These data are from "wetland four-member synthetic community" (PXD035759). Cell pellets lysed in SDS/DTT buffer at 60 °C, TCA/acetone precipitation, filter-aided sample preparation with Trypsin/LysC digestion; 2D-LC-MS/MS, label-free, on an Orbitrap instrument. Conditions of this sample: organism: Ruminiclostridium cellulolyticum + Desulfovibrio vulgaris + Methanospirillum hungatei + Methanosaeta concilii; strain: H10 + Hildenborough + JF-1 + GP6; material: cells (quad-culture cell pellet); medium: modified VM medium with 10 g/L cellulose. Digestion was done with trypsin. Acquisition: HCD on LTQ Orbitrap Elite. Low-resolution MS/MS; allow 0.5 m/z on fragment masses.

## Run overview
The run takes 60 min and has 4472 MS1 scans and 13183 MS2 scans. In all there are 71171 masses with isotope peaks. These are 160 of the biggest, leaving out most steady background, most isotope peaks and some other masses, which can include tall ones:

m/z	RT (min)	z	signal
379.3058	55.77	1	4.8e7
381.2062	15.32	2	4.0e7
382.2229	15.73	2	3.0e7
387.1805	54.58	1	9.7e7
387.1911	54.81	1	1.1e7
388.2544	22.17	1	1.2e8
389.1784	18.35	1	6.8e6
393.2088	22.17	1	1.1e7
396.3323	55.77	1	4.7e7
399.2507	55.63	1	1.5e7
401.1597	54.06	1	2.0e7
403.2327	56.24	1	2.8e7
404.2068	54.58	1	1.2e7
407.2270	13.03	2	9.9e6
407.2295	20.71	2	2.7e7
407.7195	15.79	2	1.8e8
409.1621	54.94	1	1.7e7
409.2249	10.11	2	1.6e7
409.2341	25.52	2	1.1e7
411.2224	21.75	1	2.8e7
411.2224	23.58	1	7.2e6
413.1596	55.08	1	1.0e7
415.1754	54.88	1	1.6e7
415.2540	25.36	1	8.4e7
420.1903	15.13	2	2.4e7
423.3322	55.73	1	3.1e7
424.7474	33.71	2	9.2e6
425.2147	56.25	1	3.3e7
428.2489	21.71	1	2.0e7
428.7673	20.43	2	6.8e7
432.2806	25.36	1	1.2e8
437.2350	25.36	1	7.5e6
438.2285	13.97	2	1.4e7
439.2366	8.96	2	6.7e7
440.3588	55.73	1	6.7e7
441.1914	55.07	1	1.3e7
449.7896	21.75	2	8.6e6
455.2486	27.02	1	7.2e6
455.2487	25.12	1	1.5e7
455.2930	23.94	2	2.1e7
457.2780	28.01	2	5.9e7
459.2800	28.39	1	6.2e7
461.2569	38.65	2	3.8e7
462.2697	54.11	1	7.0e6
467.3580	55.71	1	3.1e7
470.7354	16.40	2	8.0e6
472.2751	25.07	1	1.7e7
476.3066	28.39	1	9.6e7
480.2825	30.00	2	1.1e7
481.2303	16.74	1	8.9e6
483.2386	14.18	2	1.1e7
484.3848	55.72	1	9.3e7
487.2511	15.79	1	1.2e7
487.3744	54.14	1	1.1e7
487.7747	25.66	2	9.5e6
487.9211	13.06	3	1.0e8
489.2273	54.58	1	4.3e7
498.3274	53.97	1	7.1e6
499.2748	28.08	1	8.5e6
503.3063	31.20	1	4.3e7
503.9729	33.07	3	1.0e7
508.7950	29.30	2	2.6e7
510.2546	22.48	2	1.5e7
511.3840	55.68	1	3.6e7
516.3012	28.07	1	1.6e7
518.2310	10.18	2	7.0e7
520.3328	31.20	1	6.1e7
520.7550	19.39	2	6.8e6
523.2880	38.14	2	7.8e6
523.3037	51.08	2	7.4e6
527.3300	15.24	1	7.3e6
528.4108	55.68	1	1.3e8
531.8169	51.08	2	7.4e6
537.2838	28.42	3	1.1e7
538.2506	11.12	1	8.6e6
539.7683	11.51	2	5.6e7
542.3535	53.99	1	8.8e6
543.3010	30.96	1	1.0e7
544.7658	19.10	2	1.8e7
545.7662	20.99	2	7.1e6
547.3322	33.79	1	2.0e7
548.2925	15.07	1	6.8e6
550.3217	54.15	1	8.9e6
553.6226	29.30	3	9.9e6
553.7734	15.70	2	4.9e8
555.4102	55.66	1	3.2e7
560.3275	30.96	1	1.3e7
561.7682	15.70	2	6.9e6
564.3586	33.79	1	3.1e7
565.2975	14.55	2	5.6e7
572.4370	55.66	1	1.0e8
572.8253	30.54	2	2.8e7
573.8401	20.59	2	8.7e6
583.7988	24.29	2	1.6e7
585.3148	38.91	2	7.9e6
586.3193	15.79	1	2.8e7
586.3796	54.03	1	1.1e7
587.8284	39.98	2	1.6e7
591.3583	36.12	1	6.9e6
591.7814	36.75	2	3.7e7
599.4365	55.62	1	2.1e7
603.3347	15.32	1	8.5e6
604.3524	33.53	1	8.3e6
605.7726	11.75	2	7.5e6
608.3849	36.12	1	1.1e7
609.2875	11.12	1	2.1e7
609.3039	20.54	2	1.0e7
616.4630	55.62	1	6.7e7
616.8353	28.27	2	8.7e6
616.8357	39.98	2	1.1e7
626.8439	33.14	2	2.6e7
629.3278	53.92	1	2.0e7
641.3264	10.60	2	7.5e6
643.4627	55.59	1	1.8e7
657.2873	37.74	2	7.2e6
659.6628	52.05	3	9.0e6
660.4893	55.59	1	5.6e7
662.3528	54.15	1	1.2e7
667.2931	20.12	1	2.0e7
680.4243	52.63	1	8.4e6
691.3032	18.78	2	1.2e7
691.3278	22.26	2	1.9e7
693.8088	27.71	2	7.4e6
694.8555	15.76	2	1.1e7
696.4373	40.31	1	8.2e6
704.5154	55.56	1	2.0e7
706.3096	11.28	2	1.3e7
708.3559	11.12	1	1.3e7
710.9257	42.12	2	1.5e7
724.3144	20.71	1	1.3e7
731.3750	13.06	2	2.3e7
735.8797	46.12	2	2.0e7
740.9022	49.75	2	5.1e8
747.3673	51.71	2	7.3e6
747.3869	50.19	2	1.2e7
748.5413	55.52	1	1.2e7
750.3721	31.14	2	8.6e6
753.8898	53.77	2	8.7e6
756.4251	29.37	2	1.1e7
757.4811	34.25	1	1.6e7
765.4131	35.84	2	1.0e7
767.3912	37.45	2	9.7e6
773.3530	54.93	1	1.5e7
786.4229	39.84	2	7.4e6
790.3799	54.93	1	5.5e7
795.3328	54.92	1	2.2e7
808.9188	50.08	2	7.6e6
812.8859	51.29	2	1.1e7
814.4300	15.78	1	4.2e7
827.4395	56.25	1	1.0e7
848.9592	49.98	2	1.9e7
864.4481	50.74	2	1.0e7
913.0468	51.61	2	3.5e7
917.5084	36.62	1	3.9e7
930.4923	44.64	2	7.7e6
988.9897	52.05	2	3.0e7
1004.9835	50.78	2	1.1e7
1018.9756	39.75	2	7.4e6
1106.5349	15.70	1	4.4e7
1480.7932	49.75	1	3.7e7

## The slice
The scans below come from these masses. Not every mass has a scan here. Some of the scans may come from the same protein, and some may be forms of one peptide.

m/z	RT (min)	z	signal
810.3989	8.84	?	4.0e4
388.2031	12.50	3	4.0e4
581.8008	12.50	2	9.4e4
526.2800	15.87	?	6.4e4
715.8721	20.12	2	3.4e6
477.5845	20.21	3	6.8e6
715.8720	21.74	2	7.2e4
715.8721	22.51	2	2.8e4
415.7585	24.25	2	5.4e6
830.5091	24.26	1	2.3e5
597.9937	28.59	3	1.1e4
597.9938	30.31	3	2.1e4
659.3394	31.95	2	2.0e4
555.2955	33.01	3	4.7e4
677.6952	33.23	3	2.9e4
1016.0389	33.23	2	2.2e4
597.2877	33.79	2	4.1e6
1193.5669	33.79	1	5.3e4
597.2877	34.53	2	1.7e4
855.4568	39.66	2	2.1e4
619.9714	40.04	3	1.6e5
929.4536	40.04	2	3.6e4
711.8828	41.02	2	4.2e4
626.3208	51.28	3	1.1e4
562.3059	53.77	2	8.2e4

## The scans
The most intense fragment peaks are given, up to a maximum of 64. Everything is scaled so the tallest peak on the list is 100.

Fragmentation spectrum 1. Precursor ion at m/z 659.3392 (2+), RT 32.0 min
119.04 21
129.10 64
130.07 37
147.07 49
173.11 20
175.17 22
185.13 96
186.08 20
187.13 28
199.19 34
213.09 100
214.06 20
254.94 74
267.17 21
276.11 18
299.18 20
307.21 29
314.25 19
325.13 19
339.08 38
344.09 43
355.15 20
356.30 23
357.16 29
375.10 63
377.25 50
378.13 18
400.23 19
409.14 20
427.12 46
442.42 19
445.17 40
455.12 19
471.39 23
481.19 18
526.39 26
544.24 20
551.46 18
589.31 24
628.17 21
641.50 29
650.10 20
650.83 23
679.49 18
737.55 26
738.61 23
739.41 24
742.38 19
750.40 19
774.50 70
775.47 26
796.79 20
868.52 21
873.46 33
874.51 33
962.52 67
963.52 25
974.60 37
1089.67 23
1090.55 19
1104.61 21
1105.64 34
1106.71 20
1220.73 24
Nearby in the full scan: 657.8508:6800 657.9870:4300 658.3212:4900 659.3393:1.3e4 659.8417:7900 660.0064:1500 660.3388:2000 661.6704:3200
Fragment annotation:
| m/z | ion |
|---|---|
| 147.07 | y1 |
| 276.11 | y2 |
| 377.25 | y3 |
| 589.31 | y5 |
| 774.50 | y7 |
| 873.46 | y8 |
| 974.60 | y9 |
| 1105.64 | y10 |
| 1220.73 | y11 |
| 213.09 | b2 |
| 344.09 | b3 |
| 445.17 | b4 |
| 544.24 | b5 |
| 129.10 | y1-H2O |
| 427.12 | b4-H2O |
| 185.13 | a2 |
| 378.13 | y3 iso1 |
| 775.47 | y7 iso1 |
| 1106.71 | y10 iso1 |
Leading candidate: PDMTVGQLVTEK, probability 99%
Source protein: Elongation factor Ts (tsf, B8I6D3)

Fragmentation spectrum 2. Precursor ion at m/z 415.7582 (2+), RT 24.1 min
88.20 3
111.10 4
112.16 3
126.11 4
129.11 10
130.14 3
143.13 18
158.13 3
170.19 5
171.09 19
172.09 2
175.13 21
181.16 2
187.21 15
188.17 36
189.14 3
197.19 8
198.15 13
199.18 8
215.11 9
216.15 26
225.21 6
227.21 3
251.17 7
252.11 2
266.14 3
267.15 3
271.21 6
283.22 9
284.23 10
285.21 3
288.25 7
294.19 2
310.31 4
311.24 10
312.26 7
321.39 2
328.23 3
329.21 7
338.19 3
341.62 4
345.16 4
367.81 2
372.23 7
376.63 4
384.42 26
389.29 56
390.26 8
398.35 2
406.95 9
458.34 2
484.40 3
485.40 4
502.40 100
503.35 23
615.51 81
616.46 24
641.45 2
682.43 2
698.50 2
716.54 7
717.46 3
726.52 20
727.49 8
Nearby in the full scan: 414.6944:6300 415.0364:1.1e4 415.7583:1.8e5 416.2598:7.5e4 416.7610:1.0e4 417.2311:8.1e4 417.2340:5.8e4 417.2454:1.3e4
Fragment annotation:
| m/z | ion |
|---|---|
| 175.13 | y1 |
| 288.25 | y2 |
| 389.29 | y3 |
| 502.40 | y4 |
| 615.51 | y5 |
| 716.54 | y6 |
| 216.15 | b2 |
| 329.21 | b3 |
| 158.13 | y1-NH3 |
| 271.21 | y2-NH3 |
| 372.23 | y3-NH3 |
| 484.40 | y4-H2O |
| 485.40 | y4-NH3 |
| 698.50 | y6-H2O |
| 198.15 | b2-H2O |
| 311.24 | b3-H2O |
| 188.17 | a2 |
| 406.95 | precursor-H2O²⁺ |
| 390.26 | y3 iso1 |
| 503.35 | y4 iso1 |
| 616.46 | y5 iso1 |
| 717.46 | y6 iso1 |
Leading candidate: NTLITLR, probability 99%
Source protein: Outer membrane efflux protein (Ccel_3395, B8I1P8)

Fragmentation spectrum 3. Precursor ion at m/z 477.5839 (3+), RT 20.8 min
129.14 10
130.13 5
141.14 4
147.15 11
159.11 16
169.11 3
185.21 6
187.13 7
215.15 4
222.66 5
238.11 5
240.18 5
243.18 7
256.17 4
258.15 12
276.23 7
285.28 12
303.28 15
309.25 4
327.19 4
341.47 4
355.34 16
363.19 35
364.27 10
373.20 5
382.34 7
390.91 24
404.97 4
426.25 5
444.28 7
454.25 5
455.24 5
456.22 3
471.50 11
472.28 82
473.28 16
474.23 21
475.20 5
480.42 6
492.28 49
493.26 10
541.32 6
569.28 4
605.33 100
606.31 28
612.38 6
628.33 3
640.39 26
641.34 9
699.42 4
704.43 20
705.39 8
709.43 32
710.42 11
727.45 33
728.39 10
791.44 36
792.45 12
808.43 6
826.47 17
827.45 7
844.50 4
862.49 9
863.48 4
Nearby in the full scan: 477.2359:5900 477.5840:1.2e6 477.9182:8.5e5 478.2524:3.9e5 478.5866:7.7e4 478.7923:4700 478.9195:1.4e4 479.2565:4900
Fragment annotation:
| m/z | ion |
|---|---|
| 147.15 | y1 |
| 276.23 | y2 |
| 363.19 | y3 |
| 492.28 | y4 |
| 605.33 | y5 |
| 303.28 | y5²⁺ |
| 704.43 | y6 |
| 791.44 | y7 |
| 862.49 | y8 |
| 480.42 | y9²⁺ |
| 258.15 | b2 |
| 373.20 | b3 |
| 187.13 | b3²⁺ |
| 472.28 | b4 |
| 569.28 | b5 |
| 285.28 | b5²⁺ |
| 640.39 | b6 |
| 727.45 | b7 |
| 826.47 | b8 |
| 129.14 | y1-H2O |
| 474.23 | y4-H2O |
| 844.50 | y8-H2O |
| 240.18 | b2-H2O |
| 454.25 | b4-H2O |
| 709.43 | b7-H2O |
| 808.43 | b8-H2O |
| 444.28 | a4 |
| 541.32 | a5 |
| 355.34 | b7-H2O²⁺ or b3-H2O |
| 473.28 | b4 iso1 |
| 493.26 | y4 iso1 |
| 606.31 | y5 iso1 |
| 641.34 | b6 iso1 |
| 705.39 | y6 iso1 |
| 710.42 | b7-H2O iso1 |
| 728.39 | b7 iso1 |
| 792.45 | y7 iso1 |
| 827.45 | b8 iso1 |
| 863.48 | y8 iso1 |
Leading candidate: KEDVPASVIESEK, probability 99%
Source protein: Elongation factor Ts (tsf, B8I6D3)

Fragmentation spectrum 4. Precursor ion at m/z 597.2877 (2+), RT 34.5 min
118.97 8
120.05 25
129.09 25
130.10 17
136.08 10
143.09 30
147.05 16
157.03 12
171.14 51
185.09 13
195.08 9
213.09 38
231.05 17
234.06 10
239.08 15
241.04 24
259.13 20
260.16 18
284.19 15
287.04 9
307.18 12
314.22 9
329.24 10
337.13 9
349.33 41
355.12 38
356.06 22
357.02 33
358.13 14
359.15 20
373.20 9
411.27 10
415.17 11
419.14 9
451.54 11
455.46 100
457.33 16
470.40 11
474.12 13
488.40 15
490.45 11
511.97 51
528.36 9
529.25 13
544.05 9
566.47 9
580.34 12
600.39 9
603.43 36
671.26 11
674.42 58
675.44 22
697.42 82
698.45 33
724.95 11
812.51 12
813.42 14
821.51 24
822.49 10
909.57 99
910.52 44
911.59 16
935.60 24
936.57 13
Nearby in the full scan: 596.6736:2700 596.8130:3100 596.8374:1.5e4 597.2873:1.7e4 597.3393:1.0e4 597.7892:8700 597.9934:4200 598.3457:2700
Fragment annotation:
| m/z | ion |
|---|---|
| 147.05 | y1 |
| 359.15 | y3 |
| 488.40 | y4 |
| 603.43 | y5 |
| 674.42 | y6 |
| 821.51 | y7 |
| 411.27 | y7²⁺ |
| 935.60 | y8 |
| 259.13 | b2 |
| 373.20 | b3 |
| 129.09 | y1-H2O |
| 470.40 | y4-H2O |
| 241.04 | b2-H2O |
| 355.12 | b3-H2O |
| 231.05 | a2 |
| 120.05 | imm(F) |
| 675.44 | y6 iso1 |
| 822.49 | y7 iso1 |
| 936.57 | y8 iso1 |
Leading candidate: EENFADEVLK, probability 99%
Source protein: Elongation factor Ts (tsf, B8I6D3)

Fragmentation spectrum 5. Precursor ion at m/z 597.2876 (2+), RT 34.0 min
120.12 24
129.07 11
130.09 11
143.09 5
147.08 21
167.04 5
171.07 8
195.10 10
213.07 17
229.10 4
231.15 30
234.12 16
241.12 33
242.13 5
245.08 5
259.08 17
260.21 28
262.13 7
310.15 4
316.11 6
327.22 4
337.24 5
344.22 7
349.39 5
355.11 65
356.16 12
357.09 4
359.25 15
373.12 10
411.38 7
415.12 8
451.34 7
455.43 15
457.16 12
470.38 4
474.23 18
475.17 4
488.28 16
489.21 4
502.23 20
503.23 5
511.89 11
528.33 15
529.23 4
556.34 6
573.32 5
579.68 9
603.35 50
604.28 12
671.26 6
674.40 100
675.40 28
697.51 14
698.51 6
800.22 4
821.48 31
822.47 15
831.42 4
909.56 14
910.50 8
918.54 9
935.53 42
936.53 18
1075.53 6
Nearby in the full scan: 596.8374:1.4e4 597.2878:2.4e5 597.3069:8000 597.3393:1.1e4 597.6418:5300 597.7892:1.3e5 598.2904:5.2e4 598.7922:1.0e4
The same precursor as scan 4. Shared peaks include that scan's y1, y3, y4, y5, y6, y7, y7²⁺ and y8.
Fragment annotation:
| m/z | ion |
|---|---|
| 147.08 | y1 |
| 260.21 | y2 |
| 359.25 | y3 |
| 488.28 | y4 |
| 603.35 | y5 |
| 674.40 | y6 |
| 821.48 | y7 |
| 411.38 | y7²⁺ |
| 935.53 | y8 |
| 259.08 | b2 |
| 373.12 | b3 |
| 129.07 | y1-H2O |
| 130.09 | y1-NH3 |
| 470.38 | y4-H2O |
| 918.54 | y8-NH3 |
| 241.12 | b2-H2O |
| 355.11 | b3-H2O |
| 502.23 | b4-H2O |
| 573.32 | b5-H2O |
| 231.15 | a2 |
| 120.12 | imm(F) |
| 489.21 | y4 iso1 |
| 604.28 | y5 iso1 |
| 675.40 | y6 iso1 |
| 822.47 | y7 iso1 |
| 936.53 | y8 iso1 |
Leading candidate: EENFADEVLK, probability 99%
Source protein: Elongation factor Ts (tsf, B8I6D3)

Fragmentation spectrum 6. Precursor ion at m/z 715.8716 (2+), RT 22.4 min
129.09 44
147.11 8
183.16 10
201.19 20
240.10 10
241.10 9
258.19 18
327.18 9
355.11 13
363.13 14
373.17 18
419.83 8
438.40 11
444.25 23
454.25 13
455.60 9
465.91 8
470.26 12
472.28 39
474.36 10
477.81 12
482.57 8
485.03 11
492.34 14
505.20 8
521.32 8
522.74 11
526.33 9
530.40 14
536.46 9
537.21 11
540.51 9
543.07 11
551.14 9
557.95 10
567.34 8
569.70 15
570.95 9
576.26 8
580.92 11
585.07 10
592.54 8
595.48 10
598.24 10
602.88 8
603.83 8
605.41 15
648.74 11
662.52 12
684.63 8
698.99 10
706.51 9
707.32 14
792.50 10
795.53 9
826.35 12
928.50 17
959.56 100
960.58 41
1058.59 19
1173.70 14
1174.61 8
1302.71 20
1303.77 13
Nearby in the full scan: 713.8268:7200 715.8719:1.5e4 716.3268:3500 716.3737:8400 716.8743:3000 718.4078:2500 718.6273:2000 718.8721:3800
Same neutral mass as scan 3, at another charge, but 2 min later. Shared peaks include scan 3's b2, b3, b4, b8, y1, y3, y4 and y5.
Fragment annotation:
| m/z | ion |
|---|---|
| 147.11 | y1 |
| 363.13 | y3 |
| 492.34 | y4 |
| 605.41 | y5 |
| 959.56 | y9 |
| 1058.59 | y10 |
| 1173.70 | y11 |
| 1302.71 | y12 |
| 258.19 | b2 |
| 373.17 | b3 |
| 472.28 | b4 |
| 826.35 | b8 |
| 129.09 | y1-H2O |
| 240.10 | b2-H2O |
| 355.11 | b3-H2O |
| 454.25 | b4-H2O |
| 444.25 | a4 |
| 960.58 | y9 iso1 |
| 1174.61 | y11 iso1 |
| 1303.77 | y12 iso1 |
Leading candidate: KEDVPASVIESEK, probability 99%
Source protein: Elongation factor Ts (tsf, B8I6D3)

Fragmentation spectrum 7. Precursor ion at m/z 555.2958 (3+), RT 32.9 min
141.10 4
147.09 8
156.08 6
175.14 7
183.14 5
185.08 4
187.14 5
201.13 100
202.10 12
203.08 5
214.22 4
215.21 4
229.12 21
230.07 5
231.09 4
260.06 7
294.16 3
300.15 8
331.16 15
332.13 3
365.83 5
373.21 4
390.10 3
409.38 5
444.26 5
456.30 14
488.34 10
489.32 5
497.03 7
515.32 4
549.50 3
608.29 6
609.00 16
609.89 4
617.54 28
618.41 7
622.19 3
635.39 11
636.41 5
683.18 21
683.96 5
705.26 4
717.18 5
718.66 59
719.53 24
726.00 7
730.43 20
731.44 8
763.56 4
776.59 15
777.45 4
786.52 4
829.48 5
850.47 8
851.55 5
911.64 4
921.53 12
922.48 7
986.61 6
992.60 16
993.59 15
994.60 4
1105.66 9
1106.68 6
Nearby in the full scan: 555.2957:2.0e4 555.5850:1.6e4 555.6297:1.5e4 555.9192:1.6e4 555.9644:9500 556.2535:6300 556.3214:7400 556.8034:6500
Fragment annotation:
| m/z | ion |
|---|---|
| 147.09 | y1 |
| 409.38 | y3 |
| 635.39 | y5 |
| 763.56 | y6 |
| 850.47 | y7 |
| 921.53 | y8 |
| 992.60 | y9 |
| 497.03 | y9²⁺ |
| 1105.66 | y10 |
| 617.54 | y11²⁺ |
| 683.18 | y12²⁺ |
| 718.66 | y13²⁺ |
| 229.12 | b2 |
| 300.15 | b3 |
| 515.32 | b10²⁺ |
| 201.13 | a2 |
| 636.41 | y5 iso1 |
| 851.55 | y7 iso1 |
| 922.48 | y8 iso1 |
| 1106.68 | y10 iso1 |
Leading candidate: DIAMQIAASKPEYVK, probability 99%
Source protein: Elongation factor Ts (tsf, B8I6D3)

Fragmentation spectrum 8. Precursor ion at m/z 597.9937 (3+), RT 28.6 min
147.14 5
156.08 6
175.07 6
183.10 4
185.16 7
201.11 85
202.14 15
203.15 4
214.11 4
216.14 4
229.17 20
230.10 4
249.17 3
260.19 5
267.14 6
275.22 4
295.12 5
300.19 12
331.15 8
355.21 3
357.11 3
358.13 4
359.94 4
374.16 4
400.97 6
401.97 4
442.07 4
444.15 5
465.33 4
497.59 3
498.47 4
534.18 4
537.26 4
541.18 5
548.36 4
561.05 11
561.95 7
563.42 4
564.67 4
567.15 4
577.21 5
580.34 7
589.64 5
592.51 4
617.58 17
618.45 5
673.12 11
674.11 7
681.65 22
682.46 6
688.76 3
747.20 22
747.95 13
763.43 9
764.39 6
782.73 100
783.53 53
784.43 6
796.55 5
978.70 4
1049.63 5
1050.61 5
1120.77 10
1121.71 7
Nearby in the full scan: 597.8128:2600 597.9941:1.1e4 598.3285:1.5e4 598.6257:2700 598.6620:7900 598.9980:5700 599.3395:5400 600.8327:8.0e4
Relative to scan 7, this peptide measures about 128.09 Da heavier. The peaks in common include scan 7's b2, b3 and y1. Shifted by that mass: that scan's y3 to 537.26 (y4 here), y5 to 763.43 (y6 here), y7 to 978.70 (y8 here), y8 to 1049.63 (y9 here), y9 to 1120.77 (y10 here).
Fragment annotation:
| m/z | ion |
|---|---|
| 147.14 | y1 |
| 275.22 | y2 |
| 537.26 | y4 |
| 763.43 | y6 |
| 978.70 | y8 |
| 1049.63 | y9 |
| 1120.77 | y10 |
| 561.05 | y10²⁺ |
| 617.58 | y11²⁺ |
| 681.65 | y12²⁺ |
| 747.20 | y13²⁺ |
| 782.73 | y14²⁺ |
| 229.17 | b2 |
| 300.19 | b3 |
| 201.11 | a2 |
| 1121.71 | y10 iso1 |
Leading candidate: DIAMQIAASKPEYVKK, probability 99%
Source protein: Elongation factor Ts (tsf, B8I6D3)

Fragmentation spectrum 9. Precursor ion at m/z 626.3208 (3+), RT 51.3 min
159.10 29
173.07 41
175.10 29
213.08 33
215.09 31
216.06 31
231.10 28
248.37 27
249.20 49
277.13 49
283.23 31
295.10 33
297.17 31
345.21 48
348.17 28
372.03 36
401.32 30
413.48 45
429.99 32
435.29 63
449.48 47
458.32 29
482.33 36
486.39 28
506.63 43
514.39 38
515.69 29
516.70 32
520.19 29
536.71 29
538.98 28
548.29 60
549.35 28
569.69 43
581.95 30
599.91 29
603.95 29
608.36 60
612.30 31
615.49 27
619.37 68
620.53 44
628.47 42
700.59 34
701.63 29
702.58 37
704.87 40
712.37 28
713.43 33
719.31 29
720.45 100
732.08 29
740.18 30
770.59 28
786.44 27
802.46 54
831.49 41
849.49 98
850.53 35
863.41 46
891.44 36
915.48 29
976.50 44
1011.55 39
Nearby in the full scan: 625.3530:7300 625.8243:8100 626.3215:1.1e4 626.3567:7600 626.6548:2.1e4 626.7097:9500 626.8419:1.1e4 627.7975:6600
Fragment annotation:
| m/z | ion |
|---|---|
| 348.17 | y3 |
| 435.29 | y4 |
| 548.29 | y5 |
| 619.37 | y6 |
| 720.45 | y7 |
| 849.49 | y8 |
| 831.49 | y16²⁺ |
| 216.06 | b2 |
| 345.21 | b3 |
| 458.32 | b4 |
| 628.47 | b6 |
| 915.48 | b9 |
| 549.35 | y5 iso1 |
| 850.53 | y8 iso1 |
Leading candidate: TNELGLESAIETALSNSK, probability 99%
Source protein: Outer membrane efflux protein (Ccel_3395, B8I1P8)

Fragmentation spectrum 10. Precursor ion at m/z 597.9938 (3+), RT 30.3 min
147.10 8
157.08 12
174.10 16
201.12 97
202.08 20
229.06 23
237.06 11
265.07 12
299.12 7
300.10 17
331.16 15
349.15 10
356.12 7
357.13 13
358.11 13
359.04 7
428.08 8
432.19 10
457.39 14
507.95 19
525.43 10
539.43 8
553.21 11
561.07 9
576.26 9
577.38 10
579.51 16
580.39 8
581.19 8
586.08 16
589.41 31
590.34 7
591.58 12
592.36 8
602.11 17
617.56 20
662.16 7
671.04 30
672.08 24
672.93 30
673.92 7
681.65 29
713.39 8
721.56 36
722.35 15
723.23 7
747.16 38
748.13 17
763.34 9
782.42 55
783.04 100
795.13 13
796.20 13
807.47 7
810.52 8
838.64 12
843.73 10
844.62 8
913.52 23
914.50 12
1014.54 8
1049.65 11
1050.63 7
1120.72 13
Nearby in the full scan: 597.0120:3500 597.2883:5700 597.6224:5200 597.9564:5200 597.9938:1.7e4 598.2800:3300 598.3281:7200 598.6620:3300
Same precursor as scan 8, but 2 min later. Shared peaks include scan 8's y6, y9, y10, y10²⁺, y11²⁺, y12²⁺, y13²⁺ and y14²⁺.
Fragment annotation:
| m/z | ion |
|---|---|
| 147.10 | y1 |
| 763.34 | y6 |
| 1049.65 | y9 |
| 525.43 | y9²⁺ |
| 1120.72 | y10 |
| 561.07 | y10²⁺ |
| 617.56 | y11²⁺ |
| 681.65 | y12²⁺ |
| 747.16 | y13²⁺ |
| 782.42 | y14²⁺ |
| 229.06 | b2 |
| 300.10 | b3 |
| 356.12 | y3-H2O |
| 357.13 | y3-NH3 |
| 201.12 | a2 |
| 1050.63 | y9 iso1 |
Leading candidate: DIAMQIAASKPEYVKK, probability 99%
Source protein: Elongation factor Ts (tsf, B8I6D3)

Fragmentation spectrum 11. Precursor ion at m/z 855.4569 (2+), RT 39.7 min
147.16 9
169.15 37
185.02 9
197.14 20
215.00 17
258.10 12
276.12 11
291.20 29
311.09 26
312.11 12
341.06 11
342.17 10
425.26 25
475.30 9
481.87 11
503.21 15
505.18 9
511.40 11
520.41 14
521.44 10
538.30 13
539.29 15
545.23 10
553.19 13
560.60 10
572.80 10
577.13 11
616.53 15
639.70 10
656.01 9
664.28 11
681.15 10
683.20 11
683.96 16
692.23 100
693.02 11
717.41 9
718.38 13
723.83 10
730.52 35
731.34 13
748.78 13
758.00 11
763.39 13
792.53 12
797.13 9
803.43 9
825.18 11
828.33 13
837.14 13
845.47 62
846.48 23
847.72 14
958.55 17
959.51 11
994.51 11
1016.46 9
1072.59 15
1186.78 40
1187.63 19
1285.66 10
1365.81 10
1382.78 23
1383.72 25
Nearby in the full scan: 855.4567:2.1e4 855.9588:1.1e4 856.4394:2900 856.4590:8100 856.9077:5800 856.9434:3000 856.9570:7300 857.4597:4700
Fragment annotation:
| m/z | ion |
|---|---|
| 147.16 | y1 |
| 276.12 | y2 |
| 503.21 | y4 |
| 616.53 | y5 |
| 730.52 | y6 |
| 845.47 | y7 |
| 958.55 | y8 |
| 1072.59 | y9 |
| 1186.78 | y10 |
| 1285.66 | y11 |
| 1382.78 | y12 |
| 692.23 | y12²⁺ |
| 748.78 | y13²⁺ |
| 215.00 | b2 |
| 425.26 | b4 |
| 258.10 | y2-H2O |
| 1365.81 | y12-NH3 |
| 197.14 | b2-H2O |
| 731.34 | y6 iso1 |
| 959.51 | y8 iso1 |
| 1187.63 | y10 iso1 |
| 1383.72 | y12 iso1 |
Leading candidate: VDIPVNNIDNINIEK, probability 99%
Source protein: Outer membrane efflux protein (Ccel_3395, B8I1P8)

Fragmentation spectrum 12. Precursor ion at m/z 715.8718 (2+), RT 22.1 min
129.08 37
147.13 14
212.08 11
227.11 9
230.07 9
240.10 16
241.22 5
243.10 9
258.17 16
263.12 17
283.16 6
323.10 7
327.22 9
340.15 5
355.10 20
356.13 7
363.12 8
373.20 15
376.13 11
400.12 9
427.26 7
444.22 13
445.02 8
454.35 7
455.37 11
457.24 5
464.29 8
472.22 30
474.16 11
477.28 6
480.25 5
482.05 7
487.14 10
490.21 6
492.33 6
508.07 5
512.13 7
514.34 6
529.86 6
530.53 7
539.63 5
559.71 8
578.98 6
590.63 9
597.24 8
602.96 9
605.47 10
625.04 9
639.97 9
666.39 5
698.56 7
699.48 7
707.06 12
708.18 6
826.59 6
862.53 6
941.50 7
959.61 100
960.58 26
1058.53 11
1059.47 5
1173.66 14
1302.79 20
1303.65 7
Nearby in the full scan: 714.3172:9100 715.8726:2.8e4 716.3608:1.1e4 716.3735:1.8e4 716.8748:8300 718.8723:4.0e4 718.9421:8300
Same precursor as scan 6 and at about the same time. Recurring here: scan 6's y1, y3, y4, y5, y9, y10, y11 and y12.
Fragment annotation:
| m/z | ion |
|---|---|
| 147.13 | y1 |
| 363.12 | y3 |
| 492.33 | y4 |
| 605.47 | y5 |
| 862.53 | y8 |
| 959.61 | y9 |
| 480.25 | y9²⁺ |
| 1058.53 | y10 |
| 529.86 | y10²⁺ |
| 1173.66 | y11 |
| 1302.79 | y12 |
| 258.17 | b2 |
| 373.20 | b3 |
| 472.22 | b4 |
| 826.59 | b8 |
| 129.08 | y1-H2O |
| 474.16 | y4-H2O |
| 941.50 | y9-H2O |
| 240.10 | b2-H2O |
| 355.10 | b3-H2O |
| 454.35 | b4-H2O |
| 455.37 | b4-NH3 |
| 230.07 | a2 |
| 444.22 | a4 |
| 699.48 | a7 |
| 707.06 | precursor-H2O²⁺ |
| 960.58 | y9 iso1 |
| 1059.47 | y10 iso1 |
| 1303.65 | y12 iso1 |
Leading candidate: KEDVPASVIESEK, probability 99%
Source protein: Elongation factor Ts (tsf, B8I6D3)

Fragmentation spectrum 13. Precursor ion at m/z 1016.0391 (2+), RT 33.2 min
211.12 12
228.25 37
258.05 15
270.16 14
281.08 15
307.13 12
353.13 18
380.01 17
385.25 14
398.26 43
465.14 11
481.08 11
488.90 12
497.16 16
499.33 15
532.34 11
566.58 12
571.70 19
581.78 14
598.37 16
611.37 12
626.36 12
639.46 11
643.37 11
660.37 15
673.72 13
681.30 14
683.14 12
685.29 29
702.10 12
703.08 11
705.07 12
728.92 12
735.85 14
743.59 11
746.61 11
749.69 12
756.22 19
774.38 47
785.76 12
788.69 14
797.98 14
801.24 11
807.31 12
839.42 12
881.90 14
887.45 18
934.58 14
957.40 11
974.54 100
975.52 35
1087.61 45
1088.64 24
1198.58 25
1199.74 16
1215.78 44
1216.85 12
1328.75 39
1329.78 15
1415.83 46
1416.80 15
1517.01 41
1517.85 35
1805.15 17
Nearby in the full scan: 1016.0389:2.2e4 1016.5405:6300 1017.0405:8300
Fragment annotation:
| m/z | ion |
|---|---|
| 532.34 | y4 |
| 660.37 | y5 |
| 774.38 | y6 |
| 887.45 | y7 |
| 974.54 | y8 |
| 1087.61 | y9 |
| 1215.78 | y10 |
| 1328.75 | y11 |
| 1415.83 | y12 |
| 1517.01 | y13 |
| 228.25 | b2 |
| 385.25 | y3-H2O |
| 643.37 | y5-NH3 |
| 211.12 | b2-NH3 |
| 398.26 | b4-H2O |
| 598.37 | b6-H2O |
| 975.52 | y8 iso1 |
| 1088.64 | y9 iso1 |
| 1216.85 | y10 iso1 |
| 1329.78 | y11 iso1 |
| 1416.80 | y12 iso1 |
| 1517.85 | y13 iso1 |
Leading candidate: VQSTVTSLQISINQEQQK, probability 99%
Source protein: Outer membrane efflux protein (Ccel_3395, B8I1P8)

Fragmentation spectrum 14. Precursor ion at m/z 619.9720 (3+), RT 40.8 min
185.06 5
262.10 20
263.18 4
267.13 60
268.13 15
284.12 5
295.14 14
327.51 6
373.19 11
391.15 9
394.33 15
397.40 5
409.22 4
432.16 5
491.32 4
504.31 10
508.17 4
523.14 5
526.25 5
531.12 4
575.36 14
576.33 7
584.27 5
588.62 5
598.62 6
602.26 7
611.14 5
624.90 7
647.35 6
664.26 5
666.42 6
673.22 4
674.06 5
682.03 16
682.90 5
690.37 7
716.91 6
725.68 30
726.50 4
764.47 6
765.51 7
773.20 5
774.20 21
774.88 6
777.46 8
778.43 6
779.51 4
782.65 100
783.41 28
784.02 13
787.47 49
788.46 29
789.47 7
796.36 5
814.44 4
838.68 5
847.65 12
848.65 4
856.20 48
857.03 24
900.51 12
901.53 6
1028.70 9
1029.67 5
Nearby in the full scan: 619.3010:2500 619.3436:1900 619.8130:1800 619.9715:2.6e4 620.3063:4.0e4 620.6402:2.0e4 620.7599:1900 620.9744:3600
Fragment annotation:
| m/z | ion |
|---|---|
| 262.10 | y2 |
| 391.15 | y3 |
| 504.31 | y4 |
| 575.36 | y5 |
| 690.37 | y6 |
| 787.47 | y7 |
| 394.33 | y7²⁺ |
| 900.51 | y8 |
| 1028.70 | y9 |
| 624.90 | y11²⁺ |
| 682.03 | y12²⁺ |
| 725.68 | y13²⁺ |
| 782.65 | y14²⁺ |
| 856.20 | y15²⁺ |
| 295.14 | b2 |
| 409.22 | b3 |
| 373.19 | y3-H2O |
| 267.13 | a2 |
| 847.65 | b15-H2O²⁺ or y15-NH3²⁺ |
| 788.46 | y7 iso1 |
| 901.53 | y8 iso1 |
| 1029.67 | y9 iso1 |
Leading candidate: FFNSNGYKLPDAIEDK, probability 99%
Source protein: Phosphoglucosamine mutase (glmM, B8I0I6)

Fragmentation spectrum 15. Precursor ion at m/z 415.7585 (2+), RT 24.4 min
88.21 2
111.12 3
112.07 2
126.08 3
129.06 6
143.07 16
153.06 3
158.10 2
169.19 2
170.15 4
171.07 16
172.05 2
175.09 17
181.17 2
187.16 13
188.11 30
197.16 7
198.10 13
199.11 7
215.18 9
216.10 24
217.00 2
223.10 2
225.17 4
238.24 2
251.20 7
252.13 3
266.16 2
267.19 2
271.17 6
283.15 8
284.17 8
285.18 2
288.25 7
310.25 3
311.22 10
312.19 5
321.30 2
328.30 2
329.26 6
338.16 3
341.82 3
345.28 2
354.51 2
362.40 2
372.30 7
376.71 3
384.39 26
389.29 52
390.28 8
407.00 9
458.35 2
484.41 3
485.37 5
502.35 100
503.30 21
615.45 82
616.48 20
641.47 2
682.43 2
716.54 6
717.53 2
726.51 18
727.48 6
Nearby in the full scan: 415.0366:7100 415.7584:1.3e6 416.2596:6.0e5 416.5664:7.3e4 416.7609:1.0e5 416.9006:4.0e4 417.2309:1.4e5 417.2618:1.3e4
The same precursor as scan 2 and at about the same time. Recurring here: scan 2's b2, b3, y1, y2, y3, y4, y5 and y6.
Fragment annotation:
| m/z | ion |
|---|---|
| 175.09 | y1 |
| 288.25 | y2 |
| 389.29 | y3 |
| 502.35 | y4 |
| 615.45 | y5 |
| 716.54 | y6 |
| 216.10 | b2 |
| 329.26 | b3 |
| 158.10 | y1-NH3 |
| 271.17 | y2-NH3 |
| 372.30 | y3-NH3 |
| 484.41 | y4-H2O |
| 485.37 | y4-NH3 |
| 198.10 | b2-H2O |
| 311.22 | b3-H2O |
| 188.11 | a2 |
| 407.00 | precursor-H2O²⁺ |
| 390.28 | y3 iso1 |
| 503.30 | y4 iso1 |
| 616.48 | y5 iso1 |
| 717.53 | y6 iso1 |
Leading candidate: NTLITLR, probability 99%
Source protein: Outer membrane efflux protein (Ccel_3395, B8I1P8)

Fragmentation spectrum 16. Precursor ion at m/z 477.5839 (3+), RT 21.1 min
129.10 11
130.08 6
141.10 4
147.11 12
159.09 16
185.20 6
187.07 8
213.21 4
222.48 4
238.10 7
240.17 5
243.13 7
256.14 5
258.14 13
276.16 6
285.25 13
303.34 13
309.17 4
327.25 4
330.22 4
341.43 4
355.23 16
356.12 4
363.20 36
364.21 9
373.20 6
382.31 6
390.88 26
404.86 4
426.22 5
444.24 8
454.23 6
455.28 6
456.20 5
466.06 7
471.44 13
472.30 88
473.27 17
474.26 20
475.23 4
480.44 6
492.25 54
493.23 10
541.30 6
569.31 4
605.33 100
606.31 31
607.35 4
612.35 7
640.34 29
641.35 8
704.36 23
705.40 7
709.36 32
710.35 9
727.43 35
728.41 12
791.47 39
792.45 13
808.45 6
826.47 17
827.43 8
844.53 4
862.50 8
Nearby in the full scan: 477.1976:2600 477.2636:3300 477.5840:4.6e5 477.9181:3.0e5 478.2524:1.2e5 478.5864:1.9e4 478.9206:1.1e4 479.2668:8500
The same precursor as scan 3 and at about the same time. The peaks in common include that scan's y3, y4, y5, y5²⁺, y6, y7, y8 and y9²⁺.
Fragment annotation:
| m/z | ion |
|---|---|
| 147.11 | y1 |
| 276.16 | y2 |
| 363.20 | y3 |
| 492.25 | y4 |
| 605.33 | y5 |
| 303.34 | y5²⁺ |
| 704.36 | y6 |
| 791.47 | y7 |
| 862.50 | y8 |
| 480.44 | y9²⁺ |
| 258.14 | b2 |
| 373.20 | b3 |
| 187.07 | b3²⁺ |
| 472.30 | b4 |
| 569.31 | b5 |
| 285.25 | b5²⁺ |
| 640.34 | b6 |
| 727.43 | b7 |
| 826.47 | b8 |
| 129.10 | y1-H2O |
| 474.26 | y4-H2O |
| 471.44 | y9-H2O²⁺ |
| 240.17 | b2-H2O |
| 454.23 | b4-H2O |
| 709.36 | b7-H2O |
| 808.45 | b8-H2O |
| 444.24 | a4 |
| 541.30 | a5 |
| 355.23 | b7-H2O²⁺ or b3-H2O |
| 473.27 | b4 iso1 |
| 493.23 | y4 iso1 |
| 606.31 | y5 iso1 |
| 641.35 | b6 iso1 |
| 705.40 | y6 iso1 |
| 710.35 | b7-H2O iso1 |
| 728.41 | b7 iso1 |
| 792.45 | y7 iso1 |
| 827.43 | b8 iso1 |
Leading candidate: KEDVPASVIESEK, probability 99%
Source protein: Elongation factor Ts (tsf, B8I6D3)

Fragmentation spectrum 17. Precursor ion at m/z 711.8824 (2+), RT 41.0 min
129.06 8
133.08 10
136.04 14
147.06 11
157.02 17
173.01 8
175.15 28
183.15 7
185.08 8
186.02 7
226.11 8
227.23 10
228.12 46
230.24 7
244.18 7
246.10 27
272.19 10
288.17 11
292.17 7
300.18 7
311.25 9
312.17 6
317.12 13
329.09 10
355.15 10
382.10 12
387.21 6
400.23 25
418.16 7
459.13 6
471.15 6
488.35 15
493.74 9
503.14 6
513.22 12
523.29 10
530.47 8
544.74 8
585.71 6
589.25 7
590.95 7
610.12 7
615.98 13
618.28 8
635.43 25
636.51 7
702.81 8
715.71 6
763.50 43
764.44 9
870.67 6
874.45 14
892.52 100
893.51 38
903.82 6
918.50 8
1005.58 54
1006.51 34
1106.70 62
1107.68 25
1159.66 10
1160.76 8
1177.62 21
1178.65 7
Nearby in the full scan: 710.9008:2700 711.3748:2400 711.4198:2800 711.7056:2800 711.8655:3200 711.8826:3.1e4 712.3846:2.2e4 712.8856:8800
Fragment annotation:
| m/z | ion |
|---|---|
| 288.17 | y2 |
| 387.21 | y3 |
| 488.35 | y4 |
| 635.43 | y5 |
| 763.50 | y6 |
| 892.52 | y7 |
| 1005.58 | y8 |
| 1106.70 | y9 |
| 1177.62 | y10 |
| 246.10 | b3 |
| 317.12 | b4 |
| 418.16 | b5 |
| 874.45 | y7-H2O |
| 1159.66 | y10-H2O |
| 615.98 | y11-H2O²⁺ |
| 157.02 | b2-H2O |
| 228.12 | b3-H2O |
| 300.18 | b4-NH3 |
| 400.23 | b5-H2O |
| 513.22 | b6-H2O |
| 918.50 | b9-NH3 |
| 147.06 | a2 |
| 175.15 | y1 or b2 |
| 702.81 | precursor-H2O²⁺ |
| 636.51 | y5 iso1 |
| 764.44 | y6 iso1 |
| 893.51 | y7 iso1 |
| 1006.51 | y8 iso1 |
| 1107.68 | y9 iso1 |
| 1178.65 | y10 iso1 |
Leading candidate: SSAATIEQFTVLR, probability 99%
Source protein: ATP-dependent helicase/deoxyribonuclease subunit B (addB, B8I2Y3)

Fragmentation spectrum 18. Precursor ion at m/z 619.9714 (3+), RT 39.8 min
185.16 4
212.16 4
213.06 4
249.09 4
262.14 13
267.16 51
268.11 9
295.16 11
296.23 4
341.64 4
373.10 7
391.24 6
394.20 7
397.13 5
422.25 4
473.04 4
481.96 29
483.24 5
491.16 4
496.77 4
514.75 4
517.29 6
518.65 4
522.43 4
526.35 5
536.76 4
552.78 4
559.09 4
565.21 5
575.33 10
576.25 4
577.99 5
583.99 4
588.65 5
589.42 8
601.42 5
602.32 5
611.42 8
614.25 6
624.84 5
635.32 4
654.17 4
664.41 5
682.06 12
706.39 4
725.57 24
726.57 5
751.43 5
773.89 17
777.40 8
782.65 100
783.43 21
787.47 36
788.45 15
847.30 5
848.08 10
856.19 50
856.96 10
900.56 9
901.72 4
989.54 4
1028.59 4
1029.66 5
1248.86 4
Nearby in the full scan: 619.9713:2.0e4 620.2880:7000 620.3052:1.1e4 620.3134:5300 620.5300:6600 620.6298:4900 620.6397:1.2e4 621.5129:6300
Same precursor as scan 14. Shared peaks include scan 14's y7, y7²⁺, y8, y9, y11²⁺, y12²⁺, y14²⁺ and y15²⁺.
Fragment annotation:
| m/z | ion |
|---|---|
| 262.14 | y2 |
| 575.33 | y5 |
| 787.47 | y7 |
| 394.20 | y7²⁺ |
| 900.56 | y8 |
| 1028.59 | y9 |
| 514.75 | y9²⁺ |
| 624.84 | y11²⁺ |
| 682.06 | y12²⁺ |
| 782.65 | y14²⁺ |
| 856.19 | y15²⁺ |
| 295.16 | b2 |
| 267.16 | a2 |
| 725.57 | y13²⁺ or b13-H2O²⁺ |
| 576.25 | y5 iso1 |
| 788.45 | y7 iso1 |
| 901.72 | y8 iso1 |
Leading candidate: FFNSNGYKLPDAIEDK, probability 99%
Source protein: Phosphoglucosamine mutase (glmM, B8I0I6)

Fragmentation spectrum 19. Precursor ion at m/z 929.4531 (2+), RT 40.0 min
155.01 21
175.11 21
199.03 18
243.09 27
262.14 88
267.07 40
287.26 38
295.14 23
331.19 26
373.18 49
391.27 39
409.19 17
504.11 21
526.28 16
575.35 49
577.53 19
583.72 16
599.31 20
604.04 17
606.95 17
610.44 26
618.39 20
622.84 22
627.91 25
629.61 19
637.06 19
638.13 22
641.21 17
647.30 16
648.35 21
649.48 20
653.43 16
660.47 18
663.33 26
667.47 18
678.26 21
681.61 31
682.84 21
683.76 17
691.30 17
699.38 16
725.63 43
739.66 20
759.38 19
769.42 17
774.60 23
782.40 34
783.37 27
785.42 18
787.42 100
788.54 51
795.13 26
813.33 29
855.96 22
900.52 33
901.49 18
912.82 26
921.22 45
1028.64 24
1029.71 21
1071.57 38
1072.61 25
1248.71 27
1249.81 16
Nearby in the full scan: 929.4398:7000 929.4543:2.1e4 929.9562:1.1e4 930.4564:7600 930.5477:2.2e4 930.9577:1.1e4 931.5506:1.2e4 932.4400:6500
The same neutral mass as scan 18, at another charge and at about the same time. Recurring here: scan 18's b2, y2, y5, y7, y8, y9, y14²⁺ and y15²⁺.
Fragment annotation:
| m/z | ion |
|---|---|
| 262.14 | y2 |
| 391.27 | y3 |
| 575.35 | y5 |
| 787.42 | y7 |
| 900.52 | y8 |
| 1028.64 | y9 |
| 1248.71 | y11 |
| 725.63 | y13²⁺ |
| 782.40 | y14²⁺ |
| 855.96 | y15²⁺ |
| 295.14 | b2 |
| 409.19 | b3 |
| 610.44 | b5 |
| 667.47 | b6 |
| 1071.57 | b9 |
| 373.18 | y3-H2O |
| 769.42 | y7-H2O |
| 813.33 | b7-NH3 |
| 267.07 | a2 |
| 788.54 | y7 iso1 |
| 901.49 | y8 iso1 |
| 1072.61 | b9 iso1 |
| 1249.81 | y11 iso1 |
Leading candidate: FFNSNGYKLPDAIEDK, probability 99%
Source protein: Phosphoglucosamine mutase (glmM, B8I0I6)

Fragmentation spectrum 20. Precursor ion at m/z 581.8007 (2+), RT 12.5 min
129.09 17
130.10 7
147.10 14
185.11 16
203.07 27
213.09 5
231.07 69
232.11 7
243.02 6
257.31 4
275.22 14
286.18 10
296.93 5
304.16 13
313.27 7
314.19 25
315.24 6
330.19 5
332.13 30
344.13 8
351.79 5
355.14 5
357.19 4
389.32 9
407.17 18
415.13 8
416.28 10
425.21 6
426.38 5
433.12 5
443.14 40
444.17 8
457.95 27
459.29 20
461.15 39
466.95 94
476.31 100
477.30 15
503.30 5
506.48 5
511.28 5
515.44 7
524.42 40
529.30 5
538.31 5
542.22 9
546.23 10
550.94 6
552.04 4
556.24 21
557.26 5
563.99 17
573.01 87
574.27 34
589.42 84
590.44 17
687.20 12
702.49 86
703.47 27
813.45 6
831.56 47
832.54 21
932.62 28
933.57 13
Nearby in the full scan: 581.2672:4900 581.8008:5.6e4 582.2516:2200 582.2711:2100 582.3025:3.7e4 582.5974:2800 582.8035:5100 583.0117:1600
Fragment annotation:
| m/z | ion |
|---|---|
| 147.10 | y1 |
| 275.22 | y2 |
| 389.32 | y3 |
| 476.31 | y4 |
| 589.42 | y5 |
| 702.49 | y6 |
| 351.79 | y6²⁺ |
| 831.56 | y7 |
| 416.28 | y7²⁺ |
| 932.62 | y8 |
| 466.95 | y8²⁺ |
| 524.42 | y9²⁺ |
| 231.07 | b2 |
| 332.13 | b3 |
| 461.15 | b4 |
| 574.27 | b5 |
| 129.09 | y1-H2O |
| 257.31 | y2-H2O |
| 459.29 | y4-NH3 |
| 813.45 | y7-H2O |
| 457.95 | y8-H2O²⁺ |
| 213.09 | b2-H2O |
| 314.19 | b3-H2O |
| 443.14 | b4-H2O |
| 556.24 | b5-H2O |
| 203.07 | a2 |
| 304.16 | a3 |
| 433.12 | a4 |
| 546.23 | a5 |
| 573.01 | precursor-H2O²⁺ |
| 444.17 | b4-H2O iso1 |
| 477.30 | y4 iso1 |
| 590.44 | y5 iso1 |
| 703.47 | y6 iso1 |
| 832.54 | y7 iso1 |
| 933.57 | y8 iso1 |
Leading candidate: DDTELISNKK, probability 99%
Source protein: Outer membrane efflux protein (Ccel_3395, B8I1P8)

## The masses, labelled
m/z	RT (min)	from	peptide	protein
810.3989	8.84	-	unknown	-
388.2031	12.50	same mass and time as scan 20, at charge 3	DDTELISNKK	Outer membrane efflux protein (B8I1P8)
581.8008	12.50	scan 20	DDTELISNKK	Outer membrane efflux protein (B8I1P8)
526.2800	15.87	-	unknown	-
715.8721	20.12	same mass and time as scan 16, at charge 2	KEDVPASVIESEK	tsf
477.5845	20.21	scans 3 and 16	KEDVPASVIESEK	tsf
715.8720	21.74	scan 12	KEDVPASVIESEK	tsf
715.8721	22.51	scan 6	KEDVPASVIESEK	tsf
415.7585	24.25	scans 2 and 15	NTLITLR	Outer membrane efflux protein (B8I1P8)
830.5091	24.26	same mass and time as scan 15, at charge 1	NTLITLR	Outer membrane efflux protein (B8I1P8)
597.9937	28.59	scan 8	DIAMQIAASKPEYVKK	tsf
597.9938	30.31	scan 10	DIAMQIAASKPEYVKK	tsf
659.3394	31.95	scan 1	PDMTVGQLVTEK	tsf
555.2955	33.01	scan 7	DIAMQIAASKPEYVK	tsf
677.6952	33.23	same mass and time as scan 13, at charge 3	VQSTVTSLQISINQEQQK	Outer membrane efflux protein (B8I1P8)
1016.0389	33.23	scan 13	VQSTVTSLQISINQEQQK	Outer membrane efflux protein (B8I1P8)
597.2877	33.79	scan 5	EENFADEVLK	tsf
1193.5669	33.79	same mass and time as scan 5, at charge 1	EENFADEVLK	tsf
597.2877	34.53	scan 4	EENFADEVLK	tsf
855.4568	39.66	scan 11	VDIPVNNIDNINIEK	Outer membrane efflux protein (B8I1P8)
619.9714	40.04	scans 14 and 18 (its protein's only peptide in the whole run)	FFNSNGYKLPDAIEDK	glmM (rests on one peptide)
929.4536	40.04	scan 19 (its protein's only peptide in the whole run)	FFNSNGYKLPDAIEDK	glmM (rests on one peptide)
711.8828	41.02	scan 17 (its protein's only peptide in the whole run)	SSAATIEQFTVLR	addB (rests on one peptide)
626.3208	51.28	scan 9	TNELGLESAIETALSNSK	Outer membrane efflux protein (B8I1P8)
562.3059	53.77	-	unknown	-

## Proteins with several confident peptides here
- Scans 1, 3, 4, 5, 6, 7, 8, 10, 12 and 16: 5 peptides of Elongation factor Ts (tsf, B8I6D3). These scans cover residues 95-122, 165-176 and 202-211 of its 215 residues.
- Scans 2, 9, 11, 13, 15 and 20: 5 peptides of Outer membrane efflux protein (Ccel_3395, B8I1P8). These scans cover residues 28-45, 78-87, 129-135, 159-176 and 208-222 of its 365 residues.